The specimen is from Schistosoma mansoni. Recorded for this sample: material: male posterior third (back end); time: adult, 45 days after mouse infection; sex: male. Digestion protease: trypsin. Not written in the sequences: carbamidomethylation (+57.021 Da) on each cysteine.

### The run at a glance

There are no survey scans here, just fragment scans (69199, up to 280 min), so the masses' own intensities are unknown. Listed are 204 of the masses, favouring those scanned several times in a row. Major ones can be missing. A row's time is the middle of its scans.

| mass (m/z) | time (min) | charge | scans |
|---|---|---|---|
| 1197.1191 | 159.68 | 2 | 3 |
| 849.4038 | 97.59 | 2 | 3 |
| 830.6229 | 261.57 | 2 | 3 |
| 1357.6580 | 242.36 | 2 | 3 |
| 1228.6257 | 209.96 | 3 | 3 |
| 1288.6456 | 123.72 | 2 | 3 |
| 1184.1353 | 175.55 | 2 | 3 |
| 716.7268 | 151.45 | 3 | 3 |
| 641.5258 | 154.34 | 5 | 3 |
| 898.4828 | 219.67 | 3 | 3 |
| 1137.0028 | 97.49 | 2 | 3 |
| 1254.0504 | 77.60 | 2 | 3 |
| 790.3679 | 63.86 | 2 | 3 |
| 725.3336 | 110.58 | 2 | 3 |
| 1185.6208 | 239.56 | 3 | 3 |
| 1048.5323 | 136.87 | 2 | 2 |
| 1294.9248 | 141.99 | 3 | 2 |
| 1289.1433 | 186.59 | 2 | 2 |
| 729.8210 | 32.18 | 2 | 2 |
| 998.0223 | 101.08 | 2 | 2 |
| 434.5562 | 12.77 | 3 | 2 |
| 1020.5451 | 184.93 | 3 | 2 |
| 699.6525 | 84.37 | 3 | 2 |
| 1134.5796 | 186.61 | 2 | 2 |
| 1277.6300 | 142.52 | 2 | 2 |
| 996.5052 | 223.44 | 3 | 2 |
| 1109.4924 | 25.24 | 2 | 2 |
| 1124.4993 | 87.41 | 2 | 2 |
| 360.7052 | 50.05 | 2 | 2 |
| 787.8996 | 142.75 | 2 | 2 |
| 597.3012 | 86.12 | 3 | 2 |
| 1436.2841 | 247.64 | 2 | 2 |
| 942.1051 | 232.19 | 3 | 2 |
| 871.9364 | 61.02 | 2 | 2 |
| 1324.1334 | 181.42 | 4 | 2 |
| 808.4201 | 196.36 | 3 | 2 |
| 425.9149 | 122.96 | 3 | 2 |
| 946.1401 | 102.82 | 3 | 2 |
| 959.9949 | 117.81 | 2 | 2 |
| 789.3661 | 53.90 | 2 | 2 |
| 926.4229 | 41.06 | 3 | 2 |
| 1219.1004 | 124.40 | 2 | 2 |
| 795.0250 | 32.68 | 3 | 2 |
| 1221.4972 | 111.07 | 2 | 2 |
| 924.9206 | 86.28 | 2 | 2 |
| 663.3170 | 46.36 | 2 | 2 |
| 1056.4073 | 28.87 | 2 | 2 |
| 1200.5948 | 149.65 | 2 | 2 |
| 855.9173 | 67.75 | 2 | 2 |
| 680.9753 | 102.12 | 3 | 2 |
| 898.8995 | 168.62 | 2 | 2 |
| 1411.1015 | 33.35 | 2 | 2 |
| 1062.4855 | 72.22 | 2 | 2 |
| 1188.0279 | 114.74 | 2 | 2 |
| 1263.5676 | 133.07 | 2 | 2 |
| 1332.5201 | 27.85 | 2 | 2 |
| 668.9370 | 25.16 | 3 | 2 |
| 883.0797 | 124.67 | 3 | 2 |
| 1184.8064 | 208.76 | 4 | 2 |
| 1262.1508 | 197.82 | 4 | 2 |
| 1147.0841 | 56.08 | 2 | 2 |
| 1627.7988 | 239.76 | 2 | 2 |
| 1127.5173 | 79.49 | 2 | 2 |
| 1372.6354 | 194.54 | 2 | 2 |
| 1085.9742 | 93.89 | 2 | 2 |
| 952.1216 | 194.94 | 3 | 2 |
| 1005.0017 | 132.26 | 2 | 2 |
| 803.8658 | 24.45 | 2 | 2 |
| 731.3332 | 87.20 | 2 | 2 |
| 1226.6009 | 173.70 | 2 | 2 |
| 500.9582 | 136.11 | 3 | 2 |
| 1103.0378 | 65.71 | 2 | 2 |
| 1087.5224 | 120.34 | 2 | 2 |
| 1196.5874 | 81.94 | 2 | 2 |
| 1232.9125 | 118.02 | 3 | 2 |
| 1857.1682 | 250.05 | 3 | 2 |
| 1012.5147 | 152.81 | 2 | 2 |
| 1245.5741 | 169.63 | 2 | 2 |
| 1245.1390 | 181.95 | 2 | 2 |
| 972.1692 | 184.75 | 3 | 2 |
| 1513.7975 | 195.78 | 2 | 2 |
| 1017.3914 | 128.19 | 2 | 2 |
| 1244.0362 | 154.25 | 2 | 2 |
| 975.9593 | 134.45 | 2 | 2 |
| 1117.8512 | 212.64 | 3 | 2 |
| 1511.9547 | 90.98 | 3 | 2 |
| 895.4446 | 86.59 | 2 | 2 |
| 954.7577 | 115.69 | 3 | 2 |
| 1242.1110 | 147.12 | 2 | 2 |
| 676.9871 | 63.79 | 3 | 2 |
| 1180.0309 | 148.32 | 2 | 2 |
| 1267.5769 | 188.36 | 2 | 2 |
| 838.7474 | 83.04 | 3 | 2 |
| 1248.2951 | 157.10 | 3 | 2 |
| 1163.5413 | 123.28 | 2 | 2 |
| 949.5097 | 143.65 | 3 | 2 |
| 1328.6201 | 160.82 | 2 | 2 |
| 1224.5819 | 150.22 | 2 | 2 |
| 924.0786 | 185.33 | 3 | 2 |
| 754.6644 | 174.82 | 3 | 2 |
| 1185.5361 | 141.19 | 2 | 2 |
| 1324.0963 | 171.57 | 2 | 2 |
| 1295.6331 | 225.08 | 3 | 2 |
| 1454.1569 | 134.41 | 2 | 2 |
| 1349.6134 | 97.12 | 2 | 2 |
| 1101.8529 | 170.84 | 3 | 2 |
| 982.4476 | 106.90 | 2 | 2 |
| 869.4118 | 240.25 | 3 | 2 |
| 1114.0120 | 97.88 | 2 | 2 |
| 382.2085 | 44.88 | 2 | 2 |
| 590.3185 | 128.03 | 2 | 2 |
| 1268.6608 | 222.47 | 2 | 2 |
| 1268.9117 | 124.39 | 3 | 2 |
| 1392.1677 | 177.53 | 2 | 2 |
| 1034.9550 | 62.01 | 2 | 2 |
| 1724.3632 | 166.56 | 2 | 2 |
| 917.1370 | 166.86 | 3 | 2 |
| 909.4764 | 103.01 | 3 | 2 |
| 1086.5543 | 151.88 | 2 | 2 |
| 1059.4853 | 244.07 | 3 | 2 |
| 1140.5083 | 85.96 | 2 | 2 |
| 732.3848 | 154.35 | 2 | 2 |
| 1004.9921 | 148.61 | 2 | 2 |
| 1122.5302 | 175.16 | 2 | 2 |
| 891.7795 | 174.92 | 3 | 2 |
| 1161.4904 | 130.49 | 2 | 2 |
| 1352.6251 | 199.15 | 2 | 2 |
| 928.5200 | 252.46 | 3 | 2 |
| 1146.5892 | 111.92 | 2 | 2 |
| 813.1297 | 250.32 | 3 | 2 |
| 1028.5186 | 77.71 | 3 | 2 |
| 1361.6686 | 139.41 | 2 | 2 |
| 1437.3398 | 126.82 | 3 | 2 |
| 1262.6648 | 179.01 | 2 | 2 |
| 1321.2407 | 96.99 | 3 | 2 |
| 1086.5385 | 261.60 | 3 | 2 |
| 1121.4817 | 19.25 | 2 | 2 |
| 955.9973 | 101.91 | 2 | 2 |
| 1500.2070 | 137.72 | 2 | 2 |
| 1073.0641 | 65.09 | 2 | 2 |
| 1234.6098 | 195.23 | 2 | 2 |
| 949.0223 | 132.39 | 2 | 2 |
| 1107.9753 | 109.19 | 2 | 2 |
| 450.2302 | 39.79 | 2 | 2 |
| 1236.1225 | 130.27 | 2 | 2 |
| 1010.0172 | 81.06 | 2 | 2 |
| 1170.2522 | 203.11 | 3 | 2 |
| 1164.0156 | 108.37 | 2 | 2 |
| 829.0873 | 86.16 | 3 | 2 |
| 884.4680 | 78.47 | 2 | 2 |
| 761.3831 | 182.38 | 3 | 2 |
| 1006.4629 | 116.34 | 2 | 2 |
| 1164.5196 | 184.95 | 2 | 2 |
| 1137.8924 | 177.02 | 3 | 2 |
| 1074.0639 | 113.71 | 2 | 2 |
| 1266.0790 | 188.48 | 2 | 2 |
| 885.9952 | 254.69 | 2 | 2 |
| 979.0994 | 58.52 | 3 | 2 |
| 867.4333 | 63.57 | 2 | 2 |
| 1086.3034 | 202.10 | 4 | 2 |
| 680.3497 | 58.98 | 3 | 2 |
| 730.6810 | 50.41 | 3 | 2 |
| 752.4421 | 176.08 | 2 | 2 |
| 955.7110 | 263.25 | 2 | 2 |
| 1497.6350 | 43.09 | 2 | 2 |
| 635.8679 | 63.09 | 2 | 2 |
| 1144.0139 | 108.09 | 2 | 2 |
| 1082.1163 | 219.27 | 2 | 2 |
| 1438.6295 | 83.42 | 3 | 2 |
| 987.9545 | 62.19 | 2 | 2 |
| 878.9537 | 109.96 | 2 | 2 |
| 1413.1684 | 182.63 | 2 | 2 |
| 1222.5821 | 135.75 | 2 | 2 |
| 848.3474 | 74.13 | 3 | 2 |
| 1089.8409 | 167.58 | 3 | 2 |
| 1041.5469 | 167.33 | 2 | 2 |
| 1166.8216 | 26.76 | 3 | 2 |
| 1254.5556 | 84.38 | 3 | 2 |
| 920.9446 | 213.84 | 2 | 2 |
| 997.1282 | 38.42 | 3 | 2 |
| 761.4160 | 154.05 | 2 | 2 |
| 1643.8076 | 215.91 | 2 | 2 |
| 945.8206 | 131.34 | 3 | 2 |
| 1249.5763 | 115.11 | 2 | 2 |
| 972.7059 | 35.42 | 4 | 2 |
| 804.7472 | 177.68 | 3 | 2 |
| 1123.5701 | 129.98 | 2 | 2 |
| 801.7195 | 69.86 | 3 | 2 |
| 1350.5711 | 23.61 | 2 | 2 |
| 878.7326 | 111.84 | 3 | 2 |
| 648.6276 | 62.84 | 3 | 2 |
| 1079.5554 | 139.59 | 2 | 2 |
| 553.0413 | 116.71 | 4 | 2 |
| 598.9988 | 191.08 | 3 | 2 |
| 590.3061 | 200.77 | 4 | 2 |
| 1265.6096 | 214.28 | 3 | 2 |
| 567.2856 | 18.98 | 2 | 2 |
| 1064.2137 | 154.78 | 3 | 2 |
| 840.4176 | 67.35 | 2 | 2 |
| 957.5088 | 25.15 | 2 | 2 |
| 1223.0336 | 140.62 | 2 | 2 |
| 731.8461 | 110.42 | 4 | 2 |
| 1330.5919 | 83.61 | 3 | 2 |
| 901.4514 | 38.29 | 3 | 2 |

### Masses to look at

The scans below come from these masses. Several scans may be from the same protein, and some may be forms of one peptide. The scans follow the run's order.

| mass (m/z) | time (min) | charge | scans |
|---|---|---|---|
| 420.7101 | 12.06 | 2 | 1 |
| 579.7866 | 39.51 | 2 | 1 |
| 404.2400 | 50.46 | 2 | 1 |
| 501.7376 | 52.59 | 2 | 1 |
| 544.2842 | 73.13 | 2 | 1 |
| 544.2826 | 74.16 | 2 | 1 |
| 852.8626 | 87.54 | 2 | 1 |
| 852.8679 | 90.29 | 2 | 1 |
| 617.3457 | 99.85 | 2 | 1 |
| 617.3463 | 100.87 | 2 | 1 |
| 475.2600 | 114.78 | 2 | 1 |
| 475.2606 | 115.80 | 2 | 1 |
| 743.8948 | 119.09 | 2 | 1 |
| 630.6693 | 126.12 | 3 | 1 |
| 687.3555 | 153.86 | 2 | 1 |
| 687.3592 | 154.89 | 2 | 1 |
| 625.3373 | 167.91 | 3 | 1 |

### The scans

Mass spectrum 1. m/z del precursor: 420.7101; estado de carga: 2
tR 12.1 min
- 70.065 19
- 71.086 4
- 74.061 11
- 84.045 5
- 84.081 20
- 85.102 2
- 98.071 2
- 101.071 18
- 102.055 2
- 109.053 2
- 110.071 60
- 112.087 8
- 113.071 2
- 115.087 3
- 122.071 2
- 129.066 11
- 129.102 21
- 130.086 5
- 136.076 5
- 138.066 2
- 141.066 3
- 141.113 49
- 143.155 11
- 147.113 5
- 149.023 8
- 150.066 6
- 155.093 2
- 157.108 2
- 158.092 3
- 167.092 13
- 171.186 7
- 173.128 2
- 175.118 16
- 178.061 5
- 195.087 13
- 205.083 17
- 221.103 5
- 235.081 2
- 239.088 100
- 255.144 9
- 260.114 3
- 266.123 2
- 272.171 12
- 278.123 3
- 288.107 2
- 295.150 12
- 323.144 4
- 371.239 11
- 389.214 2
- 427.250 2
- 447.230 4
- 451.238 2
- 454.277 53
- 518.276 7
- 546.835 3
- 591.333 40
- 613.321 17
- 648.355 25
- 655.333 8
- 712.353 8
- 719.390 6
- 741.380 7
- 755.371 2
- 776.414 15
Peak annotations: {"y1": 175.118, "y2": 272.171, "y3": 371.239, "y4": 518.276, "y5": 655.333, "y6": 712.353, "b2": 129.066, "b4": 323.144, "y1-18": 157.108, "y2-17": 255.144, "y4-64": 454.277, "y5-64": 591.333, "y6-64": 648.355, "y7-64": 719.390, "a2": 101.071, "a3": 158.092, "a4": 295.150, "internal-AGH": 266.123, "P immonium": 70.065, "H immonium": 110.071, "R-17 immonium": 112.087}
Rank 1: GAGHM[Oxidation]VPR
Estimated confidence: high, 99%
From: Carboxypeptidase (A0A3Q0KTE8)

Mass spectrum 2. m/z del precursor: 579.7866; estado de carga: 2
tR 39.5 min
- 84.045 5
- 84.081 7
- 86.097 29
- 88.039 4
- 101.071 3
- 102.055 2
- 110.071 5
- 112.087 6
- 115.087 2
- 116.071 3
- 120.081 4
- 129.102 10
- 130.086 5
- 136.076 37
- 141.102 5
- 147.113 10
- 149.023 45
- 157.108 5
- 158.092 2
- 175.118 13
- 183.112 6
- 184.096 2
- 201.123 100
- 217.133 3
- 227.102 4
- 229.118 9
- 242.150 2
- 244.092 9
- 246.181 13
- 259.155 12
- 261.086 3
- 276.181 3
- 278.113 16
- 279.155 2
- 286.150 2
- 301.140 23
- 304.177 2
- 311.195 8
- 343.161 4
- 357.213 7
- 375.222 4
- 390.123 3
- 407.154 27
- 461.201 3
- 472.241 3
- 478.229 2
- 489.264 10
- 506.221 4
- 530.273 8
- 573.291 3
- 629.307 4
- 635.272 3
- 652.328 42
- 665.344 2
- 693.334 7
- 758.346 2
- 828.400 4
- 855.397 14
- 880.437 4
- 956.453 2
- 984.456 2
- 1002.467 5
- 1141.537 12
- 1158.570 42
Peak annotations: {"y1": 175.118, "y4": 629.307, "y5": 758.346, "y6": 855.397, "y7": 1002.467, "b2": 304.177, "b4": 530.273, "b5": 693.334, "b7": 984.456, "y1-18": 157.108, "y1-17": 158.092, "y2-17": 286.150, "a2": 276.181, "a5": 665.344, "prec": 1158.570, "E-18 immonium": 84.045, "Q immonium": 101.071, "E immonium": 102.055, "R-17 immonium": 112.087, "F immonium": 120.081, "Y immonium": 136.076}
Rank 1: RFPEYYQR
Estimated confidence: high, 99%
From: Carboxypeptidase (A0A3Q0KTE8)

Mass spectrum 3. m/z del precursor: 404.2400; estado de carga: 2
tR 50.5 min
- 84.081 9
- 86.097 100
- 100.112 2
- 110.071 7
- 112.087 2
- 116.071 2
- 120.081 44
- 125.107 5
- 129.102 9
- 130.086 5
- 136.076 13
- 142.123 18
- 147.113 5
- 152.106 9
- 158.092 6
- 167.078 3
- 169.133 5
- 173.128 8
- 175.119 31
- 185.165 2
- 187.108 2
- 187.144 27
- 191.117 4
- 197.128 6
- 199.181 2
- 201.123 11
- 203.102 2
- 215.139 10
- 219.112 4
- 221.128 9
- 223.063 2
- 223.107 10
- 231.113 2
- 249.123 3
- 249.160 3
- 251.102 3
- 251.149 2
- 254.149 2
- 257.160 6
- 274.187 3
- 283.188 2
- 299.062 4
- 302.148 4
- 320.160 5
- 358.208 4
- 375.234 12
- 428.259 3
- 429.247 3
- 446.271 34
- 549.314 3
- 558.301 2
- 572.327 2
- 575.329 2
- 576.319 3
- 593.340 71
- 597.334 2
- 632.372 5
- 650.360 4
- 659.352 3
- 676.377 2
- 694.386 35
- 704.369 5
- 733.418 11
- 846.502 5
Peak annotations: {"y1": 175.119, "y2": 274.187, "y3": 375.234, "y4": 446.271, "y5": 593.340, "y6": 694.386, "b2": 215.139, "y1-17": 158.092, "y2-17": 257.160, "y3-17": 358.208, "y4-18": 428.259, "y4-17": 429.247, "y5-18": 575.329, "y5-17": 576.319, "y6-18": 676.377, "b2-18": 197.128, "a2": 187.144, "internal-TV-28": 173.128, "internal-FA-28": 191.117, "internal-TV": 201.123, "internal-FA": 219.112, "internal-TF-28": 221.128, "internal-TF-18": 231.113, "internal-TF": 249.123, "internal-TFA-18": 302.148, "internal-TFA": 320.160, "L/I immonium": 86.097, "R-17 immonium": 112.087, "F immonium": 120.081}
Rank 1: LTFATVR
Estimated confidence: high, 99%
From: Carboxypeptidase (A0A3Q0KTE8)

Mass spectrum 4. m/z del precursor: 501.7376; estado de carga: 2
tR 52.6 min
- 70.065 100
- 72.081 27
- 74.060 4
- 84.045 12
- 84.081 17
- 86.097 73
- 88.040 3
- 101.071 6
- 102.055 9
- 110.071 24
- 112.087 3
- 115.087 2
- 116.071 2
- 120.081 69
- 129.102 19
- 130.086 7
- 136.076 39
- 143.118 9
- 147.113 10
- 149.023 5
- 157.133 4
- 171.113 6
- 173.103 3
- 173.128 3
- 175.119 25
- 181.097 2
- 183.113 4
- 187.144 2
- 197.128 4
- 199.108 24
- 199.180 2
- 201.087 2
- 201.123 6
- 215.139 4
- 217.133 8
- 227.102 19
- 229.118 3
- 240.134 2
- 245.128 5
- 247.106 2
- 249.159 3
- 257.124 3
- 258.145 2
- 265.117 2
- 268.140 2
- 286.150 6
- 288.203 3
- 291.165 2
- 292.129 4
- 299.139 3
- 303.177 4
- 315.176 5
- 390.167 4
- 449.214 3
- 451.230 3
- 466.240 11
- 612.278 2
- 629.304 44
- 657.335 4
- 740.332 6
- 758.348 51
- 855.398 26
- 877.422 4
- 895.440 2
Against scan 2, this peptide measures about 156.10 Da lighter. Recurring here: that scan's y1, y4, y5 and y6.
Peak annotations: {"y1": 175.119, "y2": 303.177, "y3": 466.240, "y4": 629.304, "y5": 758.348, "y6": 855.398, "b2": 245.128, "y2-17": 286.150, "y3-17": 449.214, "y4-17": 612.278, "y5-18": 740.332, "a2": 217.133, "internal-PE-28": 199.108, "internal-PE": 227.102, "internal-YQ": 292.129, "internal-PEY": 390.167, "P immonium": 70.065, "E-18 immonium": 84.045, "Q immonium": 101.071, "E immonium": 102.055, "R-17 immonium": 112.087, "F immonium": 120.081, "Y immonium": 136.076}
Rank 1: FPEYYQR
Estimated confidence: high, 99%
From: Carboxypeptidase (A0A3Q0KTE8)

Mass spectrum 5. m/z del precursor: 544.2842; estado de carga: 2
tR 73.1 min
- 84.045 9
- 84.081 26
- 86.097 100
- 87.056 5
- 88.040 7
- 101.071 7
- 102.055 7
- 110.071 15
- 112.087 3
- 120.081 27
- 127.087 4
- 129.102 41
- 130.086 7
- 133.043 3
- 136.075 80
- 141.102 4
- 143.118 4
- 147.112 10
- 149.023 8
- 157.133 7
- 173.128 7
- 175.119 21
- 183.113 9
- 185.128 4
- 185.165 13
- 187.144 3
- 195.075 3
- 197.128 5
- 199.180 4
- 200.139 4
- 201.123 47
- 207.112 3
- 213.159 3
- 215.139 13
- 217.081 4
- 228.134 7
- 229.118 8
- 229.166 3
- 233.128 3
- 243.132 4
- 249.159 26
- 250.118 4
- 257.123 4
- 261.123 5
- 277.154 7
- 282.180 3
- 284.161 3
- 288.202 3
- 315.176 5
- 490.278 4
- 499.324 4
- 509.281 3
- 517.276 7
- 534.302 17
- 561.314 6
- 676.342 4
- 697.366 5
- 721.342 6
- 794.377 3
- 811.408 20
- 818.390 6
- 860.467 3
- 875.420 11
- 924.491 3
Peak annotations: {"y1": 175.119, "y4": 534.302, "y5": 697.366, "y6": 811.408, "y7": 924.491, "b2": 277.154, "y4-17": 517.276, "y6-17": 794.377, "a2": 249.159, "internal-LN-28": 200.139, "internal-LN": 228.134, "internal-YP-28": 233.128, "internal-YP": 261.123, "L/I immonium": 86.097, "N immonium": 87.056, "R-17 immonium": 112.087, "Y immonium": 136.075}
Rank 1: YLNYPYVR
Estimated confidence: high, 99%
From: Carboxypeptidase (A0A3Q0KTE8)

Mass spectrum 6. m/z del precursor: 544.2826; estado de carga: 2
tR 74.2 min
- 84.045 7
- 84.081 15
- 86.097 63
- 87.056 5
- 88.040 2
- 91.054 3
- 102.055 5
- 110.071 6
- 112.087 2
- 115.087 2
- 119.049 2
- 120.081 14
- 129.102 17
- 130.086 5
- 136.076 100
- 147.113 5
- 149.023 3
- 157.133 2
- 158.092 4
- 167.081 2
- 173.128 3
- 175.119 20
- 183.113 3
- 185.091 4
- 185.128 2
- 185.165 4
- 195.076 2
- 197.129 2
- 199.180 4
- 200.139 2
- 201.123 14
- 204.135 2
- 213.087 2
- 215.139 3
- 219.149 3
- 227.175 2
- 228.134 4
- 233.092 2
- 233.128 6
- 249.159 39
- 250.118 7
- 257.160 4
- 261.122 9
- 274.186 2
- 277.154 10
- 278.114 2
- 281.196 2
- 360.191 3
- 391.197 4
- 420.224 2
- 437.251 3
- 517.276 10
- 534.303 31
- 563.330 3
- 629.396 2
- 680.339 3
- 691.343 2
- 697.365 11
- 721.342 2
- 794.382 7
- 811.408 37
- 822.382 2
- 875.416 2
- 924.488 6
The same precursor as scan 5. The peaks in common include that scan's b2, y1, y4, y5, y6 and y7.
Peak annotations: {"y1": 175.119, "y2": 274.186, "y3": 437.251, "y4": 534.303, "y5": 697.365, "y6": 811.408, "y7": 924.488, "b2": 277.154, "b3": 391.197, "y1-17": 158.092, "y2-17": 257.160, "y3-17": 420.224, "y4-17": 517.276, "y5-17": 680.339, "y6-17": 794.382, "a2": 249.159, "internal-LN-28": 200.139, "internal-LN": 228.134, "internal-YP-28": 233.128, "internal-NY-28": 250.118, "internal-YP": 261.122, "internal-NY": 278.114, "internal-PYV": 360.191, "L/I immonium": 86.097, "N immonium": 87.056, "R-17 immonium": 112.087, "Y immonium": 136.076}
Rank 1: YLNYPYVR
Estimated confidence: high, 99%
From: Carboxypeptidase (A0A3Q0KTE8)

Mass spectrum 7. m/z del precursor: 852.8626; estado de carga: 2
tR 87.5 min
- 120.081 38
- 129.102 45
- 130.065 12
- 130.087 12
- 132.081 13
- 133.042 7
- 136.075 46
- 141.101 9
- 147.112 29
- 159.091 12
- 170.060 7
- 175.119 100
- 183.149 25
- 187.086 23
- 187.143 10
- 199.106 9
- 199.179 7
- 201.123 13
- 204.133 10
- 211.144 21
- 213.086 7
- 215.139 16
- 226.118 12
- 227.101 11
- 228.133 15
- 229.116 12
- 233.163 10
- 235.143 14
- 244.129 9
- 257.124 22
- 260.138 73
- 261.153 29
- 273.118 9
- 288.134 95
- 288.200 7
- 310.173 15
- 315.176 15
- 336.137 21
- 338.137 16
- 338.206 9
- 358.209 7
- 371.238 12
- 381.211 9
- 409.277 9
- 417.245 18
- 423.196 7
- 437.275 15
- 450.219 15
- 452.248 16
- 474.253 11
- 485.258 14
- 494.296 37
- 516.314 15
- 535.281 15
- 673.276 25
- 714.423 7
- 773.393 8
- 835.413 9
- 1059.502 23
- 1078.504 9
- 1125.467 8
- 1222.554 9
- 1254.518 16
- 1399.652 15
Peak annotations: {"y1": 147.112, "y2": 310.173, "y3": 381.211, "y4": 452.248, "b2": 288.134, "y1-18": 129.102, "y1-17": 130.087, "y5-64": 535.281, "y11-64": 1254.518, "a2": 260.138, "C(cam) immonium": 133.042, "Y immonium": 136.075, "W immonium": 159.091}
Rank 1: TWVECSDEVM[Oxidation]AAYK
Estimated confidence: fairly high, 90%
From: Carboxypeptidase (A0A3Q0KTE8)

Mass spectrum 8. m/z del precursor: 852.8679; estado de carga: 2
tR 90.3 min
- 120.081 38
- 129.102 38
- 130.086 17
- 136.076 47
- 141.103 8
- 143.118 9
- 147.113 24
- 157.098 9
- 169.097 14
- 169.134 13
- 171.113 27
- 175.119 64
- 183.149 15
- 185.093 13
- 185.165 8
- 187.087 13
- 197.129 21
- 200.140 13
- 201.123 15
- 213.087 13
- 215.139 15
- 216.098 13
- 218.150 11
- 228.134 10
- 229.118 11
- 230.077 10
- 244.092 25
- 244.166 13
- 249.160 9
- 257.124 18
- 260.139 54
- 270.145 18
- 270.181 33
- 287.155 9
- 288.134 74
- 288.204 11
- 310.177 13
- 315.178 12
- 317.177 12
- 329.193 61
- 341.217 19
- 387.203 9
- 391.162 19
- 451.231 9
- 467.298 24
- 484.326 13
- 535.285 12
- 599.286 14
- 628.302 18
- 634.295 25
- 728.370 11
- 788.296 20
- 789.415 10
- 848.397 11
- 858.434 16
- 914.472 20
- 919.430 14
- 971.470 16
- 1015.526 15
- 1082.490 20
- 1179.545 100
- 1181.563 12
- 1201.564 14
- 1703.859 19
Same precursor as scan 7, but 3 min later. Recurring here: scan 7's b2, y1 and y2.
Peak annotations: {"y1": 147.113, "y2": 310.177, "y5": 599.286, "b2": 288.134, "b3": 387.203, "y1-18": 129.102, "y1-17": 130.086, "y5-64": 535.285, "a2": 260.139, "Y immonium": 136.076}
Rank 1: TWVECSDEVM[Oxidation]AAYK
Estimated confidence: fairly high, 90%
From: Carboxypeptidase (A0A3Q0KTE8)
Apparently also in the isolation window: LGSPATPYAVDEAVCR/2 at m/z 853.42, with b2 171.113, y1 175.119, y5 634.295, y7 848.397, b9 858.434, y8 919.430, y9 1082.490, y10 1179.545

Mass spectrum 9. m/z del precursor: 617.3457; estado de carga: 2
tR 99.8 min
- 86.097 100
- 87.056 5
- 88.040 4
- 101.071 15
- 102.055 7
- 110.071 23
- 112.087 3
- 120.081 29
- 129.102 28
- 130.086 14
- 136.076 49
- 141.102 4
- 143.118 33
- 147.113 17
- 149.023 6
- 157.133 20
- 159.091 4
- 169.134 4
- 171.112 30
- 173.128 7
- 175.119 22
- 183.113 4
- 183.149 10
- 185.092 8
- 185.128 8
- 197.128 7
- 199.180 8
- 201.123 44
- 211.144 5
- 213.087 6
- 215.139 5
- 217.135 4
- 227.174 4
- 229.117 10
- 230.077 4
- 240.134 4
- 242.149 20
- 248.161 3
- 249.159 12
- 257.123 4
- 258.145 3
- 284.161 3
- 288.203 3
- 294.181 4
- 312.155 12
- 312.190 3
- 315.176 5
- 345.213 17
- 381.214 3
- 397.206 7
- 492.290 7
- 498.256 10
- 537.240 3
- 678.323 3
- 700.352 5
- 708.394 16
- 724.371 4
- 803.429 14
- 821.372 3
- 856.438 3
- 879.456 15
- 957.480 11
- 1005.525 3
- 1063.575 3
Peak annotations: {"y1": 147.113, "y3": 397.206, "y4": 498.256, "y6": 708.394, "y8": 879.456, "y10": 1063.575, "b2": 171.112, "b3": 242.149, "y1-18": 129.102, "y1-17": 130.086, "a2": 143.118, "internal-IA-28": 157.133, "internal-PL-28": 183.149, "internal-IA": 185.128, "internal-LT-18": 197.128, "internal-PL": 211.144, "internal-LT": 215.139, "internal-PLT-18": 294.181, "internal-PLT": 312.190, "L/I immonium": 86.097, "N immonium": 87.056, "Y immonium": 136.076}
Rank 1: GIAIGNPLTSYK
Estimated confidence: high, 99%
From: Carboxypeptidase (A0A3Q0KTE8)

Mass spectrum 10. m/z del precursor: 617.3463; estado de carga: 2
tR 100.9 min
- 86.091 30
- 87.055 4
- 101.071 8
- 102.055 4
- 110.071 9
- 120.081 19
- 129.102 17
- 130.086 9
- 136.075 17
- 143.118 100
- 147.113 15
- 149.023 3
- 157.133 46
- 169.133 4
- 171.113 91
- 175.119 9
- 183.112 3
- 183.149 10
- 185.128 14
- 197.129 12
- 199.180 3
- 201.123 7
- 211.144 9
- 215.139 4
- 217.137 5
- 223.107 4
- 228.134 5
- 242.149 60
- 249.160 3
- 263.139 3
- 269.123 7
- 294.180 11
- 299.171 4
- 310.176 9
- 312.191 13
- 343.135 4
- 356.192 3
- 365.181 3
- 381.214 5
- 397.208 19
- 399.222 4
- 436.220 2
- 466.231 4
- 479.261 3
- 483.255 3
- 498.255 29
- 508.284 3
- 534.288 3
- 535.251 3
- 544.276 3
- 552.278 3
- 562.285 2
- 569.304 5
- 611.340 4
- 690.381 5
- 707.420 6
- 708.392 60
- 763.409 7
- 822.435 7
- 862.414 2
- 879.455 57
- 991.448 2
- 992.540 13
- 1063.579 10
The same precursor as scan 9. Recurring here: that scan's b2, b3, y1, y3, y4, y6, y8 and y10.
Peak annotations: {"y1": 147.113, "y2": 310.176, "y3": 397.208, "y4": 498.255, "y5": 611.340, "y6": 708.392, "y7": 822.435, "y8": 879.455, "y9": 992.540, "y10": 1063.579, "b2": 171.113, "b3": 242.149, "y1-18": 129.102, "y1-17": 130.086, "y6-18": 690.381, "b6-18": 508.284, "a2": 143.118, "internal-IA-28": 157.133, "internal-PL-28": 183.149, "internal-IA": 185.128, "internal-LT-18": 197.129, "internal-PL": 211.144, "internal-LT": 215.139, "internal-GNP": 269.123, "internal-PLT-18": 294.180, "internal-PLT": 312.191, "internal-AIGN": 356.192, "internal-PLTS": 399.222, "internal-PLTSY": 562.285, "N immonium": 87.055, "Y immonium": 136.075}
Rank 1: GIAIGNPLTSYK
Estimated confidence: high, 99%
From: Carboxypeptidase (A0A3Q0KTE8)

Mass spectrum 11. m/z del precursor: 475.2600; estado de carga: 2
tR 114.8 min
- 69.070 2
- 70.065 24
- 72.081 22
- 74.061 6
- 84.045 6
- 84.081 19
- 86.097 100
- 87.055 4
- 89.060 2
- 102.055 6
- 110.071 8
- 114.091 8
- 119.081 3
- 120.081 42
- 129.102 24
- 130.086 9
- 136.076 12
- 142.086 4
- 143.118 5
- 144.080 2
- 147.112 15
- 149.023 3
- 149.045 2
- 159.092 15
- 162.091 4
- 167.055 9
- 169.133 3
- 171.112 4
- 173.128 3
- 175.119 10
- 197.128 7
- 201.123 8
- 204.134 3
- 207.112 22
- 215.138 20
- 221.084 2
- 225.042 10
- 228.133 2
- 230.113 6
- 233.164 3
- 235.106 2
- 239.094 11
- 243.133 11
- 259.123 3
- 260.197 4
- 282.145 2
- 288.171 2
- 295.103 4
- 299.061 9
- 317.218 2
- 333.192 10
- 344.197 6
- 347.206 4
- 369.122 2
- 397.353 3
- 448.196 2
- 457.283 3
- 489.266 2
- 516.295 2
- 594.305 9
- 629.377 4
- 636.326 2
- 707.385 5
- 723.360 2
Peak annotations: {"y1": 147.112, "y2": 333.192, "y5": 594.305, "y6": 707.385, "b2": 243.133, "y1-18": 129.102, "y1-17": 130.086, "a2": 215.138, "internal-IG-28": 143.118, "internal-IG": 171.112, "internal-IGG": 228.133, "internal-GGFW": 448.196, "E-18 immonium": 84.045, "K-17 immonium": 84.081, "L/I immonium": 86.097, "E immonium": 102.055, "F immonium": 120.081, "W immonium": 159.092}
Rank 1: LEIGGFWK
Estimated confidence: high, 99%
From: Carboxypeptidase (A0A3Q0KTE8)

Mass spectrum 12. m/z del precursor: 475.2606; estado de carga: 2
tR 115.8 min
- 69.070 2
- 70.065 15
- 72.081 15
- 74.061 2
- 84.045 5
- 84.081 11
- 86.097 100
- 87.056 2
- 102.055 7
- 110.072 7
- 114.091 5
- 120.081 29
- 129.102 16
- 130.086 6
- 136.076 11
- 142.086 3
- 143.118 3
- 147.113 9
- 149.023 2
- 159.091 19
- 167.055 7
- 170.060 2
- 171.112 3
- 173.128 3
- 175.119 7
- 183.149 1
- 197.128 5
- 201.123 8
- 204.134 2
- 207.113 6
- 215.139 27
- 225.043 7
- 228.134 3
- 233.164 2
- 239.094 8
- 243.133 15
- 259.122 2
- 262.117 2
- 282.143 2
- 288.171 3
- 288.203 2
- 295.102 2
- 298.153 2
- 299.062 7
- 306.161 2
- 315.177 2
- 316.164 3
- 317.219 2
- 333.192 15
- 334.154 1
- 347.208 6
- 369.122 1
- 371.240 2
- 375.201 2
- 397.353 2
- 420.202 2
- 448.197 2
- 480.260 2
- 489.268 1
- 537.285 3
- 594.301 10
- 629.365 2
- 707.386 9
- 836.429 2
The same precursor as scan 11. Recurring here: scan 11's b2, y1, y2, y5 and y6.
Peak annotations: {"y1": 147.113, "y2": 333.192, "y3": 480.260, "y4": 537.285, "y5": 594.301, "y6": 707.386, "y7": 836.429, "b2": 243.133, "y1-18": 129.102, "y1-17": 130.086, "y2-17": 316.164, "a2": 215.139, "internal-IG-28": 143.118, "internal-IG": 171.112, "internal-IGG": 228.134, "internal-GGF": 262.117, "internal-FW-28": 306.161, "internal-FW": 334.154, "internal-IGGF": 375.201, "internal-GGFW": 448.197, "E-18 immonium": 84.045, "K-17 immonium": 84.081, "L/I immonium": 86.097, "E immonium": 102.055, "F immonium": 120.081, "W immonium": 159.091}
Rank 1: LEIGGFWK
Estimated confidence: high, 99%
From: Carboxypeptidase (A0A3Q0KTE8)

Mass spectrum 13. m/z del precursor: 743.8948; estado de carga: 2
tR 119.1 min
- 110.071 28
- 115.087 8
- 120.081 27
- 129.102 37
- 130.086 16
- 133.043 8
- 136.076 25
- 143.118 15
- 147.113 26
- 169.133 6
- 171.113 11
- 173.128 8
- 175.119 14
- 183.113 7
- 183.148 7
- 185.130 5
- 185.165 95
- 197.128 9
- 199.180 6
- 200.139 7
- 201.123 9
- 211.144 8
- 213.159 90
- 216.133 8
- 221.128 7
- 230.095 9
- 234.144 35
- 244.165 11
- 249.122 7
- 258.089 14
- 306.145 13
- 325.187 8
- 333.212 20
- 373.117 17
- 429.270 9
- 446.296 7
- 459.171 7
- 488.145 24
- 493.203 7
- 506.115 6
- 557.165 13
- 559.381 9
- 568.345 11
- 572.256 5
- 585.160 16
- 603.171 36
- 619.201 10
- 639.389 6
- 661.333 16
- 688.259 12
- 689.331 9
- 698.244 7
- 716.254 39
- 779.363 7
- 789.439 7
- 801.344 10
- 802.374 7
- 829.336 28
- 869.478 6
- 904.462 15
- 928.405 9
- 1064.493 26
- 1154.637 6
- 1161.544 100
Peak annotations: {"y1": 147.113, "y2": 234.144, "y3": 333.212, "y4": 446.296, "y5": 559.381, "y7": 789.439, "y8": 904.462, "y9": 1064.493, "y10": 1161.544, "b2": 213.159, "b8": 928.405, "y1-18": 129.102, "y1-17": 130.086, "y2-18": 216.133, "y4-17": 429.270, "a2": 185.165, "internal-LP-28": 183.148, "internal-LP": 211.144, "internal-PC-28": 230.095, "internal-PC": 258.089, "internal-PCD": 373.117, "internal-DDDL": 459.171, "internal-PCDD": 488.145, "internal-CDDD": 506.115, "internal-PCDDD": 603.171, "internal-PCDDDL": 716.254, "C(cam) immonium": 133.043}
Rank 1: LVLPCDDDLIVSK
Estimated confidence: high, 99%
From: Carboxypeptidase (A0A3Q0KTE8)

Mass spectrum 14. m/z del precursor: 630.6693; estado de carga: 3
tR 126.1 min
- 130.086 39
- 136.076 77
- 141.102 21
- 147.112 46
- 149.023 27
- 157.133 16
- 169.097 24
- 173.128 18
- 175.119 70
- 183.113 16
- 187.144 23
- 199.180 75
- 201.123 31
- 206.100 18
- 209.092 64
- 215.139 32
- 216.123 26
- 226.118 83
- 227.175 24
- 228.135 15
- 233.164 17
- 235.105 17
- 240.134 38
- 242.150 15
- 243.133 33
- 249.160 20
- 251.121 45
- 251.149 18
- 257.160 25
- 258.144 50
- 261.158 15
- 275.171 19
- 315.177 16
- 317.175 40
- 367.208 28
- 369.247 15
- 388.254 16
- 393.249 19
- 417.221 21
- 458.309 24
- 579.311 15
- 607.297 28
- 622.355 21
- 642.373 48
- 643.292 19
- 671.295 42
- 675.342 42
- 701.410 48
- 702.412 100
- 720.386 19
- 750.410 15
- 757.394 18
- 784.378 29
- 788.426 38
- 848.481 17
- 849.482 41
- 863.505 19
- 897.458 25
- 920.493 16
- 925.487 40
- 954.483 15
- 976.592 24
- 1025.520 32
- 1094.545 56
Peak annotations: {"y1": 147.112, "y2": 275.171, "y3": 388.254, "y5": 622.355, "y6": 750.410, "y7": 863.505, "y8": 976.592, "y1-17": 130.086, "y2-18": 257.160, "y2-17": 258.144, "b2-18": 226.118}
Rank 1: DKPAAM[Oxidation]FHLIQSFLQK
Estimated confidence: fairly high, 90%
From: Carboxypeptidase (A0A3Q0KTE8)

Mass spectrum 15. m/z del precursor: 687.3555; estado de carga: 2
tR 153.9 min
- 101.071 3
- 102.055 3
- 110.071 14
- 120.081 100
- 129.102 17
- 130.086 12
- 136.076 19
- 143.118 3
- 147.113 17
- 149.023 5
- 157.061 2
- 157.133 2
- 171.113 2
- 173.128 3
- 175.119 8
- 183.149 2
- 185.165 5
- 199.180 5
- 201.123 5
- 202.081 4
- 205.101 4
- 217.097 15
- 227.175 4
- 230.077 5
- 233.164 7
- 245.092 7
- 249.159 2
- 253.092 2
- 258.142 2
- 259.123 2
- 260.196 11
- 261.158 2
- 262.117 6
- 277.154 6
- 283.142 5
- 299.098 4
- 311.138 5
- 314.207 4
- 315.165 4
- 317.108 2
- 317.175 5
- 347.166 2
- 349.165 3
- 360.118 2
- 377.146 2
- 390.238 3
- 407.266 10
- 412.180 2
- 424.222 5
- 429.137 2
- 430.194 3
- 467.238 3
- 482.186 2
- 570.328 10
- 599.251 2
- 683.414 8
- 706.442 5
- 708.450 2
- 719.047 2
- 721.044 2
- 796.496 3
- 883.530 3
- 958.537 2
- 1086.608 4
Peak annotations: {"y1": 147.113, "y2": 260.196, "y3": 407.266, "y4": 570.328, "y5": 683.414, "y6": 796.496, "y7": 883.530, "b2": 262.117, "b3": 377.146, "y1-18": 129.102, "y1-17": 130.086, "y3-17": 390.238, "b2-17": 245.092, "b3-17": 360.118, "internal-SL-28": 173.128, "internal-LL-28": 199.180, "internal-SL": 201.123, "internal-NS": 202.081, "internal-LL": 227.175, "internal-ND": 230.077, "internal-FI-28": 233.164, "internal-LY-28": 249.159, "internal-FI": 261.158, "internal-LY": 277.154, "internal-YF-28": 283.142, "internal-DNS-18": 299.098, "internal-YF": 311.138, "internal-SLL": 314.207, "internal-NSL": 315.165, "internal-DNS": 317.108, "internal-LYF": 424.222, "internal-DNSL": 430.194, "F immonium": 120.081, "Y immonium": 136.076}
Rank 1: FNDNSLLYFIK
Estimated confidence: high, 99%
From: Carboxypeptidase (A0A3Q0KTE8)

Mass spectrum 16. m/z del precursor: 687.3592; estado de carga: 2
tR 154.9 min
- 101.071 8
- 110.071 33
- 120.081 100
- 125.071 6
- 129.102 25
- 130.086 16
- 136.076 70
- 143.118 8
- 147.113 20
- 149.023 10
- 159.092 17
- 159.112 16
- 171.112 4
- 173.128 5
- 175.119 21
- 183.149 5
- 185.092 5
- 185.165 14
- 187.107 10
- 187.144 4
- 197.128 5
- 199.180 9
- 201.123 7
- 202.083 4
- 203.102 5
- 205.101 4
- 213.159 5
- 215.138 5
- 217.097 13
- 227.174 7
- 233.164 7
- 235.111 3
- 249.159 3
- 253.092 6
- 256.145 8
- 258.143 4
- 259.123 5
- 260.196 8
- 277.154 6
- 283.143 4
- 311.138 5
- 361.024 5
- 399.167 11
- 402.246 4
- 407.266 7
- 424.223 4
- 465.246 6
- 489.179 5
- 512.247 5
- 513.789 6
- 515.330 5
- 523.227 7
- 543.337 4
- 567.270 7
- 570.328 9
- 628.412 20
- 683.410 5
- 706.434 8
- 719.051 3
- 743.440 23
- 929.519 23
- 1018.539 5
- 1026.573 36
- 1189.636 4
The same precursor as scan 15. Recurring here: that scan's y1, y2, y3, y4 and y5.
Peak annotations: {"y1": 147.113, "y2": 260.196, "y3": 407.266, "y4": 570.328, "y5": 683.410, "y1-18": 129.102, "y1-17": 130.086, "internal-LYF": 424.223, "F immonium": 120.081, "Y immonium": 136.076}
Rank 1: FNDNSLLYFIK
Estimated confidence: high, 99%
From: Carboxypeptidase (A0A3Q0KTE8)

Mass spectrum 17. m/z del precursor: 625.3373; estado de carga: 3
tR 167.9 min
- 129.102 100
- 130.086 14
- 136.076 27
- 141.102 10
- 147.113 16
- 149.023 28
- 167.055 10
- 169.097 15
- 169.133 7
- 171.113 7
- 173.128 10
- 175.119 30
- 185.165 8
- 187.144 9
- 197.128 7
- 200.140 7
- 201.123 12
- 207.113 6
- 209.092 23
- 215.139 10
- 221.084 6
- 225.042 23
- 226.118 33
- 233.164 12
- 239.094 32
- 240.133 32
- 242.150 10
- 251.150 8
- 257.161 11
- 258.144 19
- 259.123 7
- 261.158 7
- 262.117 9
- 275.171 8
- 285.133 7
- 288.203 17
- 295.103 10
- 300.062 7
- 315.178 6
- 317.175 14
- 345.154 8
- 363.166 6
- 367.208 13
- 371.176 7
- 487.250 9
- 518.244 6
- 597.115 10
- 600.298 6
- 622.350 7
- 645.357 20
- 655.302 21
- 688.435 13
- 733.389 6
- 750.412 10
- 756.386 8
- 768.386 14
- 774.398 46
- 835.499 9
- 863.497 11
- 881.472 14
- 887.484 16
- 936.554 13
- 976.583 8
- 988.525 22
Against scan 14, this peptide measures about 16.00 Da lighter. The peaks in common include that scan's y1, y2, y5, y6, y7 and y8.
Peak annotations: {"y1": 147.113, "y2": 275.171, "y5": 622.350, "y6": 750.412, "y7": 863.497, "y8": 976.583, "y1-18": 129.102, "y1-17": 130.086, "y2-18": 257.161, "y2-17": 258.144, "y6-17": 733.389, "b2-18": 226.118}
Rank 1: DKPAAMFHLIQSFLQK
Estimated confidence: fairly high, 90%
From: Carboxypeptidase (A0A3Q0KTE8)

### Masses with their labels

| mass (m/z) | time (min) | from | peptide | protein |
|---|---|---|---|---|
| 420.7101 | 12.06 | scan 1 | GAGHM[Oxidation]VPR | Carboxypeptidase (A0A3Q0KTE8) |
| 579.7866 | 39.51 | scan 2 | RFPEYYQR | Carboxypeptidase (A0A3Q0KTE8) |
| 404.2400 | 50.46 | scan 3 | LTFATVR | Carboxypeptidase (A0A3Q0KTE8) |
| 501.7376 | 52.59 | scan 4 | FPEYYQR | Carboxypeptidase (A0A3Q0KTE8) |
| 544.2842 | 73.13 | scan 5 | YLNYPYVR | Carboxypeptidase (A0A3Q0KTE8) |
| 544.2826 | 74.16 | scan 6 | YLNYPYVR | Carboxypeptidase (A0A3Q0KTE8) |
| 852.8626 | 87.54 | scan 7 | TWVECSDEVM[Oxidation]AAYK | Carboxypeptidase (A0A3Q0KTE8) |
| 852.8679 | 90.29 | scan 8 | TWVECSDEVM[Oxidation]AAYK | Carboxypeptidase (A0A3Q0KTE8) |
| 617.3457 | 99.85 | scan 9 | GIAIGNPLTSYK | Carboxypeptidase (A0A3Q0KTE8) |
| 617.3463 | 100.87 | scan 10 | GIAIGNPLTSYK | Carboxypeptidase (A0A3Q0KTE8) |
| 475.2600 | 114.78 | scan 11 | LEIGGFWK | Carboxypeptidase (A0A3Q0KTE8) |
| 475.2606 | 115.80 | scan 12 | LEIGGFWK | Carboxypeptidase (A0A3Q0KTE8) |
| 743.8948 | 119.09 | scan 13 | LVLPCDDDLIVSK | Carboxypeptidase (A0A3Q0KTE8) |
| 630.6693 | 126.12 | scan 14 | DKPAAM[Oxidation]FHLIQSFLQK | Carboxypeptidase (A0A3Q0KTE8) |
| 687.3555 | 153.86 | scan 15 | FNDNSLLYFIK | Carboxypeptidase (A0A3Q0KTE8) |
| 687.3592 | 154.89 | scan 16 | FNDNSLLYFIK | Carboxypeptidase (A0A3Q0KTE8) |
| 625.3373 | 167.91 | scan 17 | DKPAAMFHLIQSFLQK | Carboxypeptidase (A0A3Q0KTE8) |

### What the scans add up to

- Scans 1, 2, 3, 4, 5, 6, 7, 8, 9, 10, 11, 12, 13, 14, 15, 16 and 17: 11 peptides of Carboxypeptidase (A0A3Q0KTE8). These scans cover residues 159-166, 197-219, 339-359, 371-384, 447-454 and 463-493 of its 496 residues.